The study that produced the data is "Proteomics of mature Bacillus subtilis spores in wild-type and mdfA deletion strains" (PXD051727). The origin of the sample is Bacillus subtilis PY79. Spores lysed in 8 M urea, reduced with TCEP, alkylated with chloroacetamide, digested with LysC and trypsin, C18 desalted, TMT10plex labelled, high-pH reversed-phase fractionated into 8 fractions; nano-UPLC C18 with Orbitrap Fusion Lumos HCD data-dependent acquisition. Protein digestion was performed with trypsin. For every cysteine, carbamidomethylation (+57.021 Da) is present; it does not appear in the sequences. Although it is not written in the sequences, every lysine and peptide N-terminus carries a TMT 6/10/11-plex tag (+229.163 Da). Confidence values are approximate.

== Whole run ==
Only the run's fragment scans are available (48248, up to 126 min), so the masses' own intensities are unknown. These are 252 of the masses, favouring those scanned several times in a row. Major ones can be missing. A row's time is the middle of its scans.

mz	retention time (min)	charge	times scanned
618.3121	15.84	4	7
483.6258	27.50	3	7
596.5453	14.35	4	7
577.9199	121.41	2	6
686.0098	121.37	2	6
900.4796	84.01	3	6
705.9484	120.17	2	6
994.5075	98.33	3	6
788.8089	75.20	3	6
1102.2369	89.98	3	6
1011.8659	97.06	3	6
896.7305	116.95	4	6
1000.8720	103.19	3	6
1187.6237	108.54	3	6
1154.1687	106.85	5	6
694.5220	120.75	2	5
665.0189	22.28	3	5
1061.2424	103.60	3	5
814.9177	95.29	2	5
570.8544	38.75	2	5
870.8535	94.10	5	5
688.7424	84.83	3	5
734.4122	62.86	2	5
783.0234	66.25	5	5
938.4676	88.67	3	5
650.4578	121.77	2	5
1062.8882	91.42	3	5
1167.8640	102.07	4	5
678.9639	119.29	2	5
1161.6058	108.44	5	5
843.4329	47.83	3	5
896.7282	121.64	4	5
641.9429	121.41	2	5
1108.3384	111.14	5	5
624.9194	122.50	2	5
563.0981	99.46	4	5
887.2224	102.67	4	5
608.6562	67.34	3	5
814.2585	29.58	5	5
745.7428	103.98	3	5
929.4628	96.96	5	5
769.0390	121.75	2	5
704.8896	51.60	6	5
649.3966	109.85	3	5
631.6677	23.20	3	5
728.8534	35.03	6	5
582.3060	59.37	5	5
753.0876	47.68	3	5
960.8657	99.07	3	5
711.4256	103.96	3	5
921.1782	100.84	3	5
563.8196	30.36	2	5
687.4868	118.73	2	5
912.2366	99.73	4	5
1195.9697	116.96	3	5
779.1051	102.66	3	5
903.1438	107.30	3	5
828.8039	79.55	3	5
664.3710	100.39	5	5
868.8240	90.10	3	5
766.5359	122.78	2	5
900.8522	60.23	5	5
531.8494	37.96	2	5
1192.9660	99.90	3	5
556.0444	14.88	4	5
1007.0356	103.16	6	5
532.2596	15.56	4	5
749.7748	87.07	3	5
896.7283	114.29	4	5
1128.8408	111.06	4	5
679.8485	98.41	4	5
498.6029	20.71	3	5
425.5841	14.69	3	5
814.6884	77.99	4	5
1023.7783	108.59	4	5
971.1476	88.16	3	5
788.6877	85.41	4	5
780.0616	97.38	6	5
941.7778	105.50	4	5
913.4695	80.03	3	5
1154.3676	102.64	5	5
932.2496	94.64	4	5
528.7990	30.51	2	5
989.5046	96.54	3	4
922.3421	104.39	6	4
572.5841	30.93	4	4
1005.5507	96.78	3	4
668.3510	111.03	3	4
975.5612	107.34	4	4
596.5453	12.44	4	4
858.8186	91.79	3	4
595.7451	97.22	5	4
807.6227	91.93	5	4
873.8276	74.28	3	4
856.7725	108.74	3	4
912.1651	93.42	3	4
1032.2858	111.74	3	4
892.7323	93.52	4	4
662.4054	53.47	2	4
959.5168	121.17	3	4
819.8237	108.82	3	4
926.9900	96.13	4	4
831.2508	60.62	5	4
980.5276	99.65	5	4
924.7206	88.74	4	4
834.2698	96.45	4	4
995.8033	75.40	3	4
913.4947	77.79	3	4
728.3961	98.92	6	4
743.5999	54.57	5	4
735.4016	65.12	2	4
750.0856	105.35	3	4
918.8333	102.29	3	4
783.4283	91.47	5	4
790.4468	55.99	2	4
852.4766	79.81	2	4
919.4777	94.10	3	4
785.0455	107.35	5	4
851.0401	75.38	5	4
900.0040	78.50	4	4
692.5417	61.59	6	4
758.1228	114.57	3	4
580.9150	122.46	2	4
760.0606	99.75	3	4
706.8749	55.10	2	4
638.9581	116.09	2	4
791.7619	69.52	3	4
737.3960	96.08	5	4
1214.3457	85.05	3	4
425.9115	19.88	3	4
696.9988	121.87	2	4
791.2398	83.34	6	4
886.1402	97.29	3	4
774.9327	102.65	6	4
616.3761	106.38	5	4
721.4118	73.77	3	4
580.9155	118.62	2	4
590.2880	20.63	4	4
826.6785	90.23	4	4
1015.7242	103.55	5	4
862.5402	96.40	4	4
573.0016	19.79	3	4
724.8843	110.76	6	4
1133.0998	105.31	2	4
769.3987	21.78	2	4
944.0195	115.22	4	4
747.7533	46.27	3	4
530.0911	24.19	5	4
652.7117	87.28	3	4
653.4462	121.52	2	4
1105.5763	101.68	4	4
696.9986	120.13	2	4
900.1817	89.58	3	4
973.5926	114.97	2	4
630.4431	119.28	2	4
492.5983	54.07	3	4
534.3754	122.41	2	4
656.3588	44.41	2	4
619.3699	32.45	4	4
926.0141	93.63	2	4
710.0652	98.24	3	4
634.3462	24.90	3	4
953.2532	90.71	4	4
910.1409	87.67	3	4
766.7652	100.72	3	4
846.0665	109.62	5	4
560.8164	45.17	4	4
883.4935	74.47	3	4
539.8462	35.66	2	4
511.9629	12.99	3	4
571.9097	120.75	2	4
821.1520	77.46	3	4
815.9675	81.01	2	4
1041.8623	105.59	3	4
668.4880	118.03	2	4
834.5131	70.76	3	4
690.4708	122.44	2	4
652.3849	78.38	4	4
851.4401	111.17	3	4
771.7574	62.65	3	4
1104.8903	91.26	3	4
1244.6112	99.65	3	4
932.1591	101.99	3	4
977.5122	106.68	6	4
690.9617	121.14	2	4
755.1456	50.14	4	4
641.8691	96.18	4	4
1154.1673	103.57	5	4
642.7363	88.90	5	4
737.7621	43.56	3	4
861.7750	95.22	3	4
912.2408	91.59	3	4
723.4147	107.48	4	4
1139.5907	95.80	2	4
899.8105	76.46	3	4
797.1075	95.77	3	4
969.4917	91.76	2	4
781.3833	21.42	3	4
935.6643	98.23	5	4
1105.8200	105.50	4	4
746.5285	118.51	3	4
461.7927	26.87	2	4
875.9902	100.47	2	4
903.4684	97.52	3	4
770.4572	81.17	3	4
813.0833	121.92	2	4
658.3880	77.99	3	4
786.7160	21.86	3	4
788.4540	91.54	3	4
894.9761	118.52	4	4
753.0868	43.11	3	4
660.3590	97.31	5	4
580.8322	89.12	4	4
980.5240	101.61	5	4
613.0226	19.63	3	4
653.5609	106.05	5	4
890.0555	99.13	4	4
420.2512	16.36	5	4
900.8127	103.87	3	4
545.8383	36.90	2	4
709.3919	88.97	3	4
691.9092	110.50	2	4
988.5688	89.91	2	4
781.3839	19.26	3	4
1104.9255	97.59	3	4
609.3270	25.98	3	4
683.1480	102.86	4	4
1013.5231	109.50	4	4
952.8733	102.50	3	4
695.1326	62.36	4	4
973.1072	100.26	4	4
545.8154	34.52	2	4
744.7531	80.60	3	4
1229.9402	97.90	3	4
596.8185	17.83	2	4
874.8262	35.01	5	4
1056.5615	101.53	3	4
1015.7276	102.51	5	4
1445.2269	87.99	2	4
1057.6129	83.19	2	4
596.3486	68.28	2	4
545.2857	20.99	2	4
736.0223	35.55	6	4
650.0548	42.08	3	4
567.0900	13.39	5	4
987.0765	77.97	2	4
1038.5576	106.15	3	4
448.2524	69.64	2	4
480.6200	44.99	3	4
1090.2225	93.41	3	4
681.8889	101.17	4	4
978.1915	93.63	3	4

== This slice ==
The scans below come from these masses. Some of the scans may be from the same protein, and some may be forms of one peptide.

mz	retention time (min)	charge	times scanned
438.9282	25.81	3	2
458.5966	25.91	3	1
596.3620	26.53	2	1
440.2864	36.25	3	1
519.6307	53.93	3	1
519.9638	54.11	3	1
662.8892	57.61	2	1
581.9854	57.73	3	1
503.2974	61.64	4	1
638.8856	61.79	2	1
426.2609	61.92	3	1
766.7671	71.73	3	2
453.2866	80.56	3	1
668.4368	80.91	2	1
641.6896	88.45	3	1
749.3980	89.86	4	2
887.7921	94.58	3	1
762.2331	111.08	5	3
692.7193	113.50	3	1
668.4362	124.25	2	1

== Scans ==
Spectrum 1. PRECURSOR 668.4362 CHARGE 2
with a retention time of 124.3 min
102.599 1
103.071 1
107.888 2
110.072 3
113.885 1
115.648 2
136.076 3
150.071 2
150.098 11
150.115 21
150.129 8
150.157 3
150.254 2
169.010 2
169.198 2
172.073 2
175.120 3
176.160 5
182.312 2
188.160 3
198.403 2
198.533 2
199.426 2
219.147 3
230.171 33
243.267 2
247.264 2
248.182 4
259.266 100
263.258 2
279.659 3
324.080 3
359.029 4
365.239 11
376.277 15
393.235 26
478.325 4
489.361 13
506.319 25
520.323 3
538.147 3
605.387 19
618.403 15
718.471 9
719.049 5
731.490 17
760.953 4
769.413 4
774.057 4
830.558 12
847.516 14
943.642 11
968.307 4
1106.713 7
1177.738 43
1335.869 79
Putative peptide: YIVLELK - 99%
What each peak is: 1335.87 -> precursor, 230.17 -> whole tag, 393.24 -> b1, 506.32 -> b2, 605.39 -> b3, 731.49 -> y4, 376.28 -> y1, 618.40 -> y3, 847.52 -> b5, 489.36 -> y2, 830.56 -> y5, 365.24 -> a1, 943.64 -> y6, 718.47 -> b4, 478.33 -> a2, 136.08 -> imm Y

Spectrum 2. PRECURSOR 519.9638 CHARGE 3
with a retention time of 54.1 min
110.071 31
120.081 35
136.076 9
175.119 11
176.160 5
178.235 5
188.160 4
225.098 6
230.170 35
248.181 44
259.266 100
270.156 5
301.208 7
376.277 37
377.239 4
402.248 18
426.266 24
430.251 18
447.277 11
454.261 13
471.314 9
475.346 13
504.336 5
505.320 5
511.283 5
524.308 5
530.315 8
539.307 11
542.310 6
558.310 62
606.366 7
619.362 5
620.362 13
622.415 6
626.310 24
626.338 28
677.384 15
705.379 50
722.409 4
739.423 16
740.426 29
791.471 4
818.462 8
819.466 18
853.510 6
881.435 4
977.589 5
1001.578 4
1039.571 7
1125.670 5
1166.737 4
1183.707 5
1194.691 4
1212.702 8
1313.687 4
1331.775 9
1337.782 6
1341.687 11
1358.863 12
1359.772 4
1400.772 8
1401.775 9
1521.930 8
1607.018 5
Putative peptide: AEQFIISHGGLR with an M+1 precursor - 99%
What each peak is: 558.31 -> b3, 705.38 -> b4, 230.17 -> whole tag, 120.08 -> imm F, 110.07 -> imm H, 740.43 -> y7 13C, 626.34 -> y6, 819.47 -> b5 13C, 402.25 -> y4, 430.25 -> b2, 739.42 -> y7, 677.38 -> a4, 175.12 -> y1, 539.31 -> y5, 818.46 -> b5, 530.32 -> a3, 301.21 -> b1, 270.16 -> y5^2

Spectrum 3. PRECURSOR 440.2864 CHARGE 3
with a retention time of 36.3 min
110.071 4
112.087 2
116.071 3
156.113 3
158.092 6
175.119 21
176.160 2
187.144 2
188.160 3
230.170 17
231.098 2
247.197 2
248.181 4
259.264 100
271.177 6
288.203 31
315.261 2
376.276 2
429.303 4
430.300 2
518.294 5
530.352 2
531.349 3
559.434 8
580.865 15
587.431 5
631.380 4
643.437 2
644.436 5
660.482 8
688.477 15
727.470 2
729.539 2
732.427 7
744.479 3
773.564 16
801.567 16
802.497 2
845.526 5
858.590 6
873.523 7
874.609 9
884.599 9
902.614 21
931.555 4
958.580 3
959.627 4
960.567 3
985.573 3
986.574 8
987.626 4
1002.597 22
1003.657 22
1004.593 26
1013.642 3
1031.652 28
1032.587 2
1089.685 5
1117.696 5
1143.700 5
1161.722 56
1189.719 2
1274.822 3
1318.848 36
Putative peptide: KTITELR - 99%
What each peak is: 1318.85 -> precursor, 288.20 -> y2, 1031.65 -> b5, 1003.66 -> a5, 902.61 -> b4, 175.12 -> y1, 230.17 -> whole tag, 773.56 -> a3, 801.57 -> b3, 688.48 -> b2, 874.61 -> a4, 884.60 -> b4-18, 559.43 -> a1, 660.48 -> a2, 732.43 -> y6, 158.09 -> y1-17, 271.18 -> y2-17, 518.29 -> y4, 587.43 -> b1, 631.38 -> y5, 1013.64 -> b5-18, 112.09 -> imm R-17

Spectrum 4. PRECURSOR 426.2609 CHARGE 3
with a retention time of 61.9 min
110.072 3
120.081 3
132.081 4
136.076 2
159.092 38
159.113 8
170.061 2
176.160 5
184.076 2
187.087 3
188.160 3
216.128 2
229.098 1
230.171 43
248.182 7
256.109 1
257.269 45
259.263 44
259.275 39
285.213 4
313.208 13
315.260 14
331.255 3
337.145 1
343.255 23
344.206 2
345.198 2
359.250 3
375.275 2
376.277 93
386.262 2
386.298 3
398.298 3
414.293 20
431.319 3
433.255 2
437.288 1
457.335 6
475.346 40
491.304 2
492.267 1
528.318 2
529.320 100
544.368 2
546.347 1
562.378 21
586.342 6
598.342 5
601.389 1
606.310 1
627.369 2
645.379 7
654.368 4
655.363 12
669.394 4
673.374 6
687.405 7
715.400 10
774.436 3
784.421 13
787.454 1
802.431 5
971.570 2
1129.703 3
Putative peptide: IADWSVK - 99%
What each peak is: 529.32 -> b3, 376.28 -> y1, 230.17 -> whole tag, 475.35 -> y2, 159.09 -> imm W, 343.26 -> b1, 562.38 -> y3, 414.29 -> b2, 315.26 -> a1, 784.42 -> b5-18, 715.40 -> b4, 687.41 -> a4, 457.34 -> y2-18, 802.43 -> b5, 774.44 -> a5, 359.25 -> y1-17, 386.30 -> a2, 544.37 -> y3-18

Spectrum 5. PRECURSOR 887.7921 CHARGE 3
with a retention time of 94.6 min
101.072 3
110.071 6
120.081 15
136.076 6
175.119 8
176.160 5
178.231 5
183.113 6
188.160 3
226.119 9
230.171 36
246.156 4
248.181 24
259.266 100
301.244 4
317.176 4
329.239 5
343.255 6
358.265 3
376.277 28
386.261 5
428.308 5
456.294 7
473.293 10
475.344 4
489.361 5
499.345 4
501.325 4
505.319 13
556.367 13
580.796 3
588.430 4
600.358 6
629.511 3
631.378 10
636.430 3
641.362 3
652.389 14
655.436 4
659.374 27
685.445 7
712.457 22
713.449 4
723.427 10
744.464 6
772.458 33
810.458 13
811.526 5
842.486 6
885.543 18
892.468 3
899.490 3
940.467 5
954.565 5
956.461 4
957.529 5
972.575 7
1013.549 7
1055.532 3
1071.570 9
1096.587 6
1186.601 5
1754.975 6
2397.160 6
Putative peptide: GVSWLLSM[Oxidation]QNNDGGFSAFEK - 90%
What each peak is: 230.17 -> whole tag, 772.46 -> b5, 376.28 -> y1, 659.37 -> b4, 885.54 -> b6, 120.08 -> imm F, 652.39 -> y3, 810.46 -> y5, 505.32 -> y2, 473.29 -> b3, 723.43 -> y4, 631.38 -> a4, 1071.57 -> y8, 972.58 -> b7, 744.46 -> a5, 957.53 -> y6, 386.26 -> b2, 954.57 -> b7-18, 1186.60 -> y9, 101.07 -> imm Q, 641.36 -> b4-18, 358.27 -> a2

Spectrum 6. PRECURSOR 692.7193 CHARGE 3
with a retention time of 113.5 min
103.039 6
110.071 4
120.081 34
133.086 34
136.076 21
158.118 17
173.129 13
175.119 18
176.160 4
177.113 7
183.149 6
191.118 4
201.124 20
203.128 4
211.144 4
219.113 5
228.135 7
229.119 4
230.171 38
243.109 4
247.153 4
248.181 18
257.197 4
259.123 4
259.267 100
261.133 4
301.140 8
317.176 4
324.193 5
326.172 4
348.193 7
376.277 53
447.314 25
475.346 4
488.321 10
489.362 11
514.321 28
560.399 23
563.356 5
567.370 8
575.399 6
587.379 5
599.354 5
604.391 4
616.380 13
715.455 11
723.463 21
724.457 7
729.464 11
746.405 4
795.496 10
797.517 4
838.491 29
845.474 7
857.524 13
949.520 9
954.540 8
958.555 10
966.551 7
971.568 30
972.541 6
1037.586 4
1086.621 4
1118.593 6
Putative peptide: GLNPLAYCIVEILTDR - 90%
What each peak is: 230.17 -> whole tag, 514.32 -> b3, 136.08 -> imm Y, 175.12 -> y1, 795.50 -> b6, 958.56 -> b7, 724.46 -> b5, 845.47 -> y7, 1118.59 -> b8, 599.35 -> y5-18, 746.41 -> y6

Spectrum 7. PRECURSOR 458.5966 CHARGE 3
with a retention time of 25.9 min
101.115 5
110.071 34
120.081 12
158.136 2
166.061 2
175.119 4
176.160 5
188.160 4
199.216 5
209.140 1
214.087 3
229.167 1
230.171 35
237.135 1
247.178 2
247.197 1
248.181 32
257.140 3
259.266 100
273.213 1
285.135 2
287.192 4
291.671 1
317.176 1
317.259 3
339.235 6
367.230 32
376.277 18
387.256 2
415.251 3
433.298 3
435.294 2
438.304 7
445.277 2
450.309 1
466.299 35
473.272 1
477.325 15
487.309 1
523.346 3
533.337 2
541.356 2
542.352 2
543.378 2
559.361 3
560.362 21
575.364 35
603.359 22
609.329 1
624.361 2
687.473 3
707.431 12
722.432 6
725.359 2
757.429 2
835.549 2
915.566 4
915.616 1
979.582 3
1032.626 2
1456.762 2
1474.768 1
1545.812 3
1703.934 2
Putative peptide: HVHFM[Oxidation]TK - 99%
What each peak is: 466.30 -> b2, 230.17 -> whole tag, 575.36 -> a3, 110.07 -> imm H, 367.23 -> b1, 603.36 -> b3, 560.36 -> y3-64, 376.28 -> y1, 477.33 -> y2, 120.08 -> imm F, 707.43 -> y4-64, 438.30 -> a2, 339.24 -> a1, 257.14 -> HF-28 internal, 285.14 -> HF internal, 624.36 -> y3, 209.14 -> VH-28 internal, 237.14 -> VH internal

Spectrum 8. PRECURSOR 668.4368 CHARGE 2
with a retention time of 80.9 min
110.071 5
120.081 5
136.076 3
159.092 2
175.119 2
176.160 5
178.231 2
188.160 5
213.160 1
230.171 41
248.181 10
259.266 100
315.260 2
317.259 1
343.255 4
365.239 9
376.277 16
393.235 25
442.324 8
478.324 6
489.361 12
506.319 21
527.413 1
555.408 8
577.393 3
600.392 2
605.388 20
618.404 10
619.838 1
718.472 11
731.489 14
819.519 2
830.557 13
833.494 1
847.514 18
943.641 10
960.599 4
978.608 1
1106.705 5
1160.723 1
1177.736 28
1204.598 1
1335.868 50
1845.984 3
The same precursor as scan 1, but 43 min earlier. The peaks in common include scan 1's b4, b5, y1, y2, y3, y4, y5 and y6.
Putative peptide: YIVLELK - 99%
What each peak is: 1335.87 -> precursor, 230.17 -> whole tag, 393.24 -> b1, 506.32 -> b2, 605.39 -> b3, 847.51 -> b5, 376.28 -> y1, 731.49 -> y4, 830.56 -> y5, 489.36 -> y2, 718.47 -> b4, 618.40 -> y3, 943.64 -> y6, 365.24 -> a1, 478.32 -> a2, 960.60 -> b6, 136.08 -> imm Y, 577.39 -> a3, 819.52 -> a5, 600.39 -> y3-18, 213.16 -> IV internal

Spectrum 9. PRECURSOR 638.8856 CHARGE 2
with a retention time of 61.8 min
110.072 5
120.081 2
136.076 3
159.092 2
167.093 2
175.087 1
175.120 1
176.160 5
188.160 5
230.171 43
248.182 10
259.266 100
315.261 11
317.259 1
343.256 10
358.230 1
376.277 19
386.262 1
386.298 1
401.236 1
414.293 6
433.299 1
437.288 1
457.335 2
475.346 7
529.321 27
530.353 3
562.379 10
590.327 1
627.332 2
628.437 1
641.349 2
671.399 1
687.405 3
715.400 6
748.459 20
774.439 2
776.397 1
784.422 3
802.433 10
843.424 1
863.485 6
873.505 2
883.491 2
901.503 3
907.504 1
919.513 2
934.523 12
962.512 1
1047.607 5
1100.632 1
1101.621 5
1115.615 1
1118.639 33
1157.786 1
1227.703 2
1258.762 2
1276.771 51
Same neutral mass as scan 4, at another charge and at about the same time. Shared peaks include that scan's b1, b2, b3, b4, b5, y1, y2 and y3.
Putative peptide: IADWSVK - 99%
What each peak is: 1276.77 -> precursor, 230.17 -> whole tag, 529.32 -> b3, 748.46 -> y4, 376.28 -> y1, 934.52 -> y6, 315.26 -> a1, 343.26 -> b1, 802.43 -> b5, 562.38 -> y3, 475.35 -> y2, 715.40 -> b4, 414.29 -> b2, 863.49 -> y5, 901.50 -> b6, 784.42 -> b5-18, 687.41 -> a4, 159.09 -> imm W, 774.44 -> a5, 873.51 -> a6, 457.34 -> y2-18, 883.49 -> b6-18, 386.30 -> a2

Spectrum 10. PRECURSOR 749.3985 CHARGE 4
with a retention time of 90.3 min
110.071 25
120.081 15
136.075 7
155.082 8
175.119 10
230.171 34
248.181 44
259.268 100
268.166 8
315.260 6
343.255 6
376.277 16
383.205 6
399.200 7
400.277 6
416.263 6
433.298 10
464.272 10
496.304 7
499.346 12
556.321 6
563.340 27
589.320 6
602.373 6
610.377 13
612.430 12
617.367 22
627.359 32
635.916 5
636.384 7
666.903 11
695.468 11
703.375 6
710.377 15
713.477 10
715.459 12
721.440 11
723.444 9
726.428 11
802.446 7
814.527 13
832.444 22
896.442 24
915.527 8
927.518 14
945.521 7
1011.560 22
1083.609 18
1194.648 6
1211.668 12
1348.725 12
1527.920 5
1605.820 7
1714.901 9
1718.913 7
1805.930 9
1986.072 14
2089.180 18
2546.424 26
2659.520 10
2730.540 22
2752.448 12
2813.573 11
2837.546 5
Putative peptide: SFVM[Oxidation]ADLPGLIEGAHQGVGLGHQFLR - 90%
What each peak is: 230.17 -> whole tag, 563.34 -> b3, 110.07 -> imm H, 896.44 -> b6, 832.44 -> b6-64, 1083.61 -> y10, 120.08 -> imm F, 710.38 -> b4, 1986.07 -> y19, 927.52 -> y8, 1211.67 -> y11, 1348.73 -> y12, 175.12 -> y1, 464.27 -> b2, 268.17 -> LPG internal, 945.52 -> b7-64, 1605.82 -> y15, 1718.91 -> y16, 1194.65 -> y11-17

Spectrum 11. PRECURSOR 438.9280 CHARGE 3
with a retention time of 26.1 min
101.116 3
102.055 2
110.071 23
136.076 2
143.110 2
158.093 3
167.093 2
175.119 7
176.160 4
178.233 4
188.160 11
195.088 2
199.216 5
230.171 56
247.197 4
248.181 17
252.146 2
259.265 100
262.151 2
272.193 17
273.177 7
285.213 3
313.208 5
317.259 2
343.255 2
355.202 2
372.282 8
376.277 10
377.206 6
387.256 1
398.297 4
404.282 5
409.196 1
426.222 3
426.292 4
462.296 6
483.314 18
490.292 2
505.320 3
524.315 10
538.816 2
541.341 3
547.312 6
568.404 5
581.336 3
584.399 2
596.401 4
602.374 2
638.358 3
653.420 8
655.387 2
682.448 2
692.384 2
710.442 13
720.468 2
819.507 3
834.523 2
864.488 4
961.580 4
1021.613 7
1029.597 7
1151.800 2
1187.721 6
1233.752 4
Putative peptide: not identified

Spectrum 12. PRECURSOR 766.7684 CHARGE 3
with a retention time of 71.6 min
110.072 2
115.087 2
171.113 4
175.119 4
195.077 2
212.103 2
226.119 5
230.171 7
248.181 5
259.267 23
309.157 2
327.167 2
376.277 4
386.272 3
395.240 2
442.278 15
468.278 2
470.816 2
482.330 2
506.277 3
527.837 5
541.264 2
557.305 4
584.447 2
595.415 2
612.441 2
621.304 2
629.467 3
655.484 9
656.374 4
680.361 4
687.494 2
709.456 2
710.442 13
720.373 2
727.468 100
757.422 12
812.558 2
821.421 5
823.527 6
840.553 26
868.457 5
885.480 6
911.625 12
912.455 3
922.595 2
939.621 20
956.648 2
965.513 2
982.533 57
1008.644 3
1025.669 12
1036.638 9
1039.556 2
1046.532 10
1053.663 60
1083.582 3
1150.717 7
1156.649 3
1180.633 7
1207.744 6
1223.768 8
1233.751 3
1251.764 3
Putative peptide: RLIDIVNPTPQTVDALM[Oxidation]R with an M+1 precursor - 99%
What each peak is: 727.47 -> b4, 1053.66 -> b7, 982.53 -> y9-64, 840.55 -> b5, 939.62 -> b6, 442.28 -> y4-64, 710.44 -> b4-17, 911.63 -> a6, 757.42 -> y7-64, 1025.67 -> a7, 1046.53 -> y9, 1036.64 -> b7-17, 1223.77 -> a9, 230.17 -> whole tag, 1150.72 -> b8, 1180.63 -> y11-64, 885.48 -> y8-64, 823.53 -> b5-17, 821.42 -> y7, 226.12 -> PQ internal, 557.31 -> y5-64, 656.37 -> y6-64, 175.12 -> y1, 386.27 -> b1, 506.28 -> y4, 1083.58 -> y10-64, 1251.76 -> b9, 1233.75 -> b9-18, 327.17 -> TPQ internal, 212.10 -> NP internal, 584.45 -> a3, 612.44 -> b3, 309.16 -> TPQ-18 internal, 922.60 -> b6-17, 541.26 -> PQTVD internal, 621.30 -> y5, 482.33 -> b2-17, 709.46 -> b4-18, 595.42 -> b3-17, 720.37 -> y6, 812.56 -> a5

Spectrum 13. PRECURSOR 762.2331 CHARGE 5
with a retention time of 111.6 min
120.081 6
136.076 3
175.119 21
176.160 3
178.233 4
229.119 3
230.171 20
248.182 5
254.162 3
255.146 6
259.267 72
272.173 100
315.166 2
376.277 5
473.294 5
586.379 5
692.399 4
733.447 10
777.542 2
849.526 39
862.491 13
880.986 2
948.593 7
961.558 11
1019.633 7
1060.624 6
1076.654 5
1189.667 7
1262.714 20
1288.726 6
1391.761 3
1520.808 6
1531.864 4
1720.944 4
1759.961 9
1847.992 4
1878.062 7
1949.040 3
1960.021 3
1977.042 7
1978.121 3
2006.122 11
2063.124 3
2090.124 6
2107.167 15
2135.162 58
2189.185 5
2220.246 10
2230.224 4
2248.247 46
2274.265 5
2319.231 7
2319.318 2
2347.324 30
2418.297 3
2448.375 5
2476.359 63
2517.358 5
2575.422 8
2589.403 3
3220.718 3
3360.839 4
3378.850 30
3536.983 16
Putative peptide: YGPLFELGLDICLAKDGRIWILDINSK - 25%; alternatively M[Oxidation]TQRFKLTELTYIMSAIGFVVFNAIALVR - 15%; alternatively RLIDIVN[Deamidated]PTPQTVDALM[Oxidation]RLDLPSGVDIEIK - 15%
What each peak is (first sequence): 230.17 -> whole tag, 120.08 -> imm F, 376.28 -> y1, 1720.94 -> b13, 136.08 -> imm Y

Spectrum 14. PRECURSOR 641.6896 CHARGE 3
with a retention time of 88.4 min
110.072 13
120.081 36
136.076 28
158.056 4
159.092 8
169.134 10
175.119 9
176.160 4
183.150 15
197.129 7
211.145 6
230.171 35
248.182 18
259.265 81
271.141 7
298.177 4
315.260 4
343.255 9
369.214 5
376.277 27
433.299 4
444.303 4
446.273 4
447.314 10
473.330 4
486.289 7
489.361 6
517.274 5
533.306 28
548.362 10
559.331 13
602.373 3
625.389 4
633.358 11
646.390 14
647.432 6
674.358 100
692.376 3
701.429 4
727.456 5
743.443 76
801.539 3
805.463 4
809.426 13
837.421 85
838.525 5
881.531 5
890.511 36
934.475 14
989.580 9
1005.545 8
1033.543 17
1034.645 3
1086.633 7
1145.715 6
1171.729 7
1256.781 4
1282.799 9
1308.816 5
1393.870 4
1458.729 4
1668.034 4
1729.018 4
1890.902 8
Putative peptide: LTDDYPVFPISAVTR - 90%
What each peak is: 674.36 -> b4, 837.42 -> b5, 743.44 -> y7, 890.51 -> y8, 120.08 -> imm F, 230.17 -> whole tag, 533.31 -> y5, 136.08 -> imm Y, 1033.54 -> b7, 183.15 -> PI-28 internal, 646.39 -> y6, 934.48 -> b6, 809.43 -> a5, 559.33 -> b3, 169.13 -> PV-28 internal, 343.26 -> b1, 989.58 -> y9, 175.12 -> y1, 1005.55 -> a7, 197.13 -> PV internal, 486.29 -> y9-18^2, 1086.63 -> y10, 211.15 -> PI internal, 369.21 -> PISA internal, 315.26 -> a1, 444.30 -> b2, 446.27 -> y4, 298.18 -> PIS internal

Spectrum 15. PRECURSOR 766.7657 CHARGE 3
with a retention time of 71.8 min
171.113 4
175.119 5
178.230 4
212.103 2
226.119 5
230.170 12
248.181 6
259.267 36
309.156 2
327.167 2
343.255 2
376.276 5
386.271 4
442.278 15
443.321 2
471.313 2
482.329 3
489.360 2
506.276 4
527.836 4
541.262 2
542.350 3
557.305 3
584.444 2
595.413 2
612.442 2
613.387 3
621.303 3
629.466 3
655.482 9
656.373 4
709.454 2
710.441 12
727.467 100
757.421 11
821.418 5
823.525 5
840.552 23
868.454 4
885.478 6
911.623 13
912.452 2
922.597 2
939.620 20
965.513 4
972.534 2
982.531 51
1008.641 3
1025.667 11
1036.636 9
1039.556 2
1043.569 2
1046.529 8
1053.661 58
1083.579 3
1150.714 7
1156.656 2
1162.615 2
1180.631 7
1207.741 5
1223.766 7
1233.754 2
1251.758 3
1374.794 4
Putative peptide: RLIDIVNPTPQTVDALM[Oxidation]R with an M+1 precursor - 99%
What each peak is: 727.47 -> b4, 1053.66 -> b7, 982.53 -> y9-64, 840.55 -> b5, 939.62 -> b6, 442.28 -> y4-64, 911.62 -> a6, 710.44 -> b4-17, 230.17 -> whole tag, 757.42 -> y7-64, 1025.67 -> a7, 1036.64 -> b7-17, 1046.53 -> y9, 1180.63 -> y11-64, 1150.71 -> b8, 1223.77 -> a9, 885.48 -> y8-64, 226.12 -> PQ internal, 823.53 -> b5-17, 175.12 -> y1, 821.42 -> y7, 656.37 -> y6-64, 506.28 -> y4, 386.27 -> b1, 557.31 -> y5-64, 1251.76 -> b9, 1083.58 -> y10-64, 482.33 -> b2-17, 621.30 -> y5, 327.17 -> TPQ internal, 612.44 -> b3, 212.10 -> NP internal, 1233.75 -> b9-18, 922.60 -> b6-17, 584.44 -> a3, 541.26 -> PQTVD internal, 595.41 -> b3-17, 709.45 -> b4-18, 309.16 -> TPQ-18 internal

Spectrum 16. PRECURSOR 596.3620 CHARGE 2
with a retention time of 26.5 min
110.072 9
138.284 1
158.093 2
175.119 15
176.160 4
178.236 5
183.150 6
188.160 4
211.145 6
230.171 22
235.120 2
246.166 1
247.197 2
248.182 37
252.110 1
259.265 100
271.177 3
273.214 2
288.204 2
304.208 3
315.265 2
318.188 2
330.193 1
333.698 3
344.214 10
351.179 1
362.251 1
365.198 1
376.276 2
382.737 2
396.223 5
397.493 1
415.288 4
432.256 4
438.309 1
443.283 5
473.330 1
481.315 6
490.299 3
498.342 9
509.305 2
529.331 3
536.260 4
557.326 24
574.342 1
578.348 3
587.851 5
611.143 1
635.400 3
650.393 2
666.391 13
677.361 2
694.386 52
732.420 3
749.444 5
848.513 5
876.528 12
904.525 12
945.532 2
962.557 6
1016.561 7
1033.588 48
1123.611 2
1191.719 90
Putative peptide: NVNHPLIR - 99%
What each peak is: 1191.72 -> precursor, 694.39 -> b4, 557.33 -> b3, 230.17 -> whole tag, 175.12 -> y1, 666.39 -> a4, 876.53 -> a6, 904.53 -> b6, 344.21 -> b1, 110.07 -> imm H, 498.34 -> y4, 481.32 -> y4-17, 396.22 -> b5^2, 749.44 -> y6, 587.85 -> precursor-17^2, 443.28 -> b2, 848.51 -> y7, 415.29 -> a2, 635.40 -> y5, 271.18 -> y2-17, 732.42 -> y6-17, 529.33 -> a3, 677.36 -> b4-17, 158.09 -> y1-17, 288.20 -> y2, 509.31 -> b7^2, 351.18 -> VNH internal

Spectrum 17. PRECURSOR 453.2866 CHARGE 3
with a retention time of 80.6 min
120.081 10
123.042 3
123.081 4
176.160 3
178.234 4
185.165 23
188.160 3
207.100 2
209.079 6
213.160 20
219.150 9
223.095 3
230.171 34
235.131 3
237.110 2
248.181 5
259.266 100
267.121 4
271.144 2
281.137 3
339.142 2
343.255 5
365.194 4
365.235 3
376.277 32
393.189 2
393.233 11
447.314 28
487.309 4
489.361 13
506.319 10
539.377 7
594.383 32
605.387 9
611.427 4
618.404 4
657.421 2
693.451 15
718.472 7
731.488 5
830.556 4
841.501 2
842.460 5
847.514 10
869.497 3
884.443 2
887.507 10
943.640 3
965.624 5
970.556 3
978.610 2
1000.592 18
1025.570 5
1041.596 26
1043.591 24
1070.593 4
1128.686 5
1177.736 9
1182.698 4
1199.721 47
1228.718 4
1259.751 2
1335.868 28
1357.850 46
Putative peptide: YIVLELK plus a sodium ion in place of a proton (+21.982 Da), site not determined - 40%
What each peak is: 1357.85 -> precursor, 230.17 -> whole tag, 376.28 -> y1, 489.36 -> y2, 393.23 -> b1, 506.32 -> b2, 605.39 -> b3, 718.47 -> b4, 965.62 -> y6, 869.50 -> b5, 841.50 -> a5

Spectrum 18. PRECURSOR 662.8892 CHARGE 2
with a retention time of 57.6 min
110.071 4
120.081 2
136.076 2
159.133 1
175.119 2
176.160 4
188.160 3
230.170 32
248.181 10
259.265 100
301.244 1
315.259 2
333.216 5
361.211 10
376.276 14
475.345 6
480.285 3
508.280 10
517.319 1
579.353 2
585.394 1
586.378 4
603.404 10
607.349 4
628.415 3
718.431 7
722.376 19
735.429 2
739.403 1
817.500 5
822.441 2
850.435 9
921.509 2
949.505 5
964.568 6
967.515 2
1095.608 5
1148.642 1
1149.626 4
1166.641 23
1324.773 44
Putative peptide: MFVDQVK - 99%
What each peak is: 1324.77 -> precursor, 230.17 -> whole tag, 722.38 -> b4, 376.28 -> y1, 603.40 -> y3, 508.28 -> b2, 361.21 -> b1, 850.44 -> b5, 718.43 -> y4, 964.57 -> y6, 475.35 -> y2, 949.51 -> b6, 333.22 -> a1, 817.50 -> y5, 607.35 -> b3, 586.38 -> y3-17, 480.29 -> a2, 822.44 -> a5, 579.35 -> a3, 120.08 -> imm F, 921.51 -> a6, 585.39 -> y3-18

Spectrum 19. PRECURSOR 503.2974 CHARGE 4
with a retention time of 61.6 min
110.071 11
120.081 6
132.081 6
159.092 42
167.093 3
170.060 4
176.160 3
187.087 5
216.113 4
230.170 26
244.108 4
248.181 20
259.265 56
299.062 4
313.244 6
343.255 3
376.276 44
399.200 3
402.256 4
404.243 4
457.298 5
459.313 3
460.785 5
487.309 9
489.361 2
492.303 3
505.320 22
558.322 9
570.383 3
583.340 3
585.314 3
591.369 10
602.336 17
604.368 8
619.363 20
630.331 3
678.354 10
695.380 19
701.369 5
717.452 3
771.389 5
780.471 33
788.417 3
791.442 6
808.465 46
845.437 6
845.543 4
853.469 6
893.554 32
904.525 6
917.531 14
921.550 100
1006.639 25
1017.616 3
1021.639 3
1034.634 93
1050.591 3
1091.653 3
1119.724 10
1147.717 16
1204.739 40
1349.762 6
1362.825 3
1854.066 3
Putative peptide: GRDHIILIGWNEK with an M+1 precursor - 99%
What each peak is: 921.55 -> b6, 1034.63 -> b7, 808.47 -> b5, 376.28 -> y1, 159.09 -> imm W, 1204.74 -> b9, 780.47 -> a5, 893.55 -> a6, 230.17 -> whole tag, 1006.64 -> a7, 505.32 -> y2, 619.36 -> y3, 695.38 -> b4, 602.34 -> y3-17, 1147.72 -> b8, 110.07 -> imm H, 678.35 -> b4-17, 1119.72 -> a8, 558.32 -> b3, 487.31 -> y2-18, 904.53 -> b6-17, 791.44 -> b5-17, 845.44 -> y5-17, 216.11 -> GW-28 internal, 402.26 -> b9^3, 244.11 -> GW internal, 1017.62 -> b7-17, 788.42 -> y4-17

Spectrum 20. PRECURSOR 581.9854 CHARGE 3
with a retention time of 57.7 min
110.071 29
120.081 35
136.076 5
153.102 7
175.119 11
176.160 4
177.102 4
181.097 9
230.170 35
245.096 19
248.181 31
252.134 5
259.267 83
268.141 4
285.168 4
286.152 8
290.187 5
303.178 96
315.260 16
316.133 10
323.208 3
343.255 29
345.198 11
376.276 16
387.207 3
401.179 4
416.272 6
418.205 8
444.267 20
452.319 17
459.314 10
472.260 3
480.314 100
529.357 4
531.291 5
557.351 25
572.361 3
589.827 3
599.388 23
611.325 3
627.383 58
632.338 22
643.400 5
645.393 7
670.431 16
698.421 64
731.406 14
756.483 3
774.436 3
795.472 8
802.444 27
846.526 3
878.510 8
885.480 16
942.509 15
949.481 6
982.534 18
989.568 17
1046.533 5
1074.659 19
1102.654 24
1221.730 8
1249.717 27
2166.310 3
Putative peptide: IHFAPM[Oxidation]AVTLN[Deamidated]QR - 99%
What each peak is: 480.31 -> b2, 303.18 -> y2, 698.42 -> b4, 627.38 -> b3, 230.17 -> whole tag, 120.08 -> imm F, 343.26 -> b1, 110.07 -> imm H, 802.44 -> y7, 599.39 -> a3, 632.34 -> y5, 245.10 -> PM[Oxidation] internal, 982.53 -> y9-64, 452.32 -> a2, 885.48 -> y8-64, 315.26 -> a1, 942.51 -> b6, 731.41 -> y6, 175.12 -> y1, 316.13 -> APM[Oxidation] internal, 286.15 -> y2-17, 418.21 -> y3, 795.47 -> b5, 878.51 -> b6-64, 949.48 -> y8, 531.29 -> y4, 1046.53 -> y9, 285.17 -> y2-18, 401.18 -> y3-17

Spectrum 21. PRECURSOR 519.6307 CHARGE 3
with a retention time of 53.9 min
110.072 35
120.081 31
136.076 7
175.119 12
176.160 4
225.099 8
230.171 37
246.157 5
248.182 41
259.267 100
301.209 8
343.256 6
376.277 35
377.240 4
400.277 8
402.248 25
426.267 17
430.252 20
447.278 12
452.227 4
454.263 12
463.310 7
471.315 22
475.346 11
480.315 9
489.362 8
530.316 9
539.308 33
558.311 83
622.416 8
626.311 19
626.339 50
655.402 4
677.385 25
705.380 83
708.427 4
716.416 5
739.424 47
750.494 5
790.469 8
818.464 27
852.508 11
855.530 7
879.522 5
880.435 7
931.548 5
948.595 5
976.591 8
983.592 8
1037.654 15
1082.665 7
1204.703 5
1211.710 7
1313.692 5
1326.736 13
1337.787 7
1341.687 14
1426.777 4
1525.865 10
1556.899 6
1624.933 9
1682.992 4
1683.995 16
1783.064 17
Putative peptide: AEQFIISHGGLR - 99%
What each peak is: 705.38 -> b4, 558.31 -> b3, 626.34 -> y6, 739.42 -> y7, 230.17 -> whole tag, 110.07 -> imm H, 539.31 -> y5, 120.08 -> imm F, 818.46 -> b5, 677.39 -> a4, 402.25 -> y4, 430.25 -> b2, 175.12 -> y1, 852.51 -> y8, 530.32 -> a3, 301.21 -> b1, 225.10 -> SH internal, 790.47 -> a5, 931.55 -> b6

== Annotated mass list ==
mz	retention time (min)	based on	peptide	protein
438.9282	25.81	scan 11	unlabelled	-
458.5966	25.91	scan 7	HVHFM[Oxidation]TK	sqhC
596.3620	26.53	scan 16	NVNHPLIR	sqhC
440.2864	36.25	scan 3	KTITELR	sqhC
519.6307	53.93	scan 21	AEQFIISHGGLR	sqhC
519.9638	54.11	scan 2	AEQFIISHGGLR with an M+1 precursor	sqhC
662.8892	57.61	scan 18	MFVDQVK	obg
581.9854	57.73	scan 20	IHFAPM[Oxidation]AVTLN[Deamidated]QR	sqhC
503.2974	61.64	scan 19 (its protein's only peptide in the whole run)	GRDHIILIGWNEK with an M+1 precursor	yugO (rests on one peptide)
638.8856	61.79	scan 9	IADWSVK	sqhC
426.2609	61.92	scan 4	IADWSVK	sqhC
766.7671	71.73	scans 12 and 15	RLIDIVNPTPQTVDALM[Oxidation]R with an M+1 precursor	rpsJ
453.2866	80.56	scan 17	YIVLELK plus a sodium ion in place of a proton (+21.982 Da), site not determined (only a guess)	obg, if the peptide is right
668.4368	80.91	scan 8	YIVLELK	obg
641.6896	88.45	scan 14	LTDDYPVFPISAVTR	obg
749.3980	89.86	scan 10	SFVM[Oxidation]ADLPGLIEGAHQGVGLGHQFLR	obg
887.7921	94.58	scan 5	GVSWLLSM[Oxidation]QNNDGGFSAFEK	sqhC
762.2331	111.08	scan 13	YGPLFELGLDICLAKDGRIWILDINSK (only a guess)	-
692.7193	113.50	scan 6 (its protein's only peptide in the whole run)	GLNPLAYCIVEILTDR	yugO (rests on one peptide)
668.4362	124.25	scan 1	YIVLELK	obg

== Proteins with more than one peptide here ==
- Scans 1, 8, 10, 14 and 18: 4 peptides of GTPase Obg (obg, P20964). These scans cover residues 1-7, 150-156, 207-232 and 300-314 of its 428 residues. Scan 17 may belong here too.
- Scans 2, 3, 4, 5, 7, 9, 16, 20 and 21: 7 peptides of Sporulenol synthase (sqhC, Q796C3). These scans cover residues 14-20, 114-132, 172-184, 349-355 and 398-425 of its 632 residues.
- Scans 6 and 19: 2 peptides of Putative potassium channel protein YugO (yugO, Q795M8). These scans cover residues 113-125 and 208-223 of its 328 residues.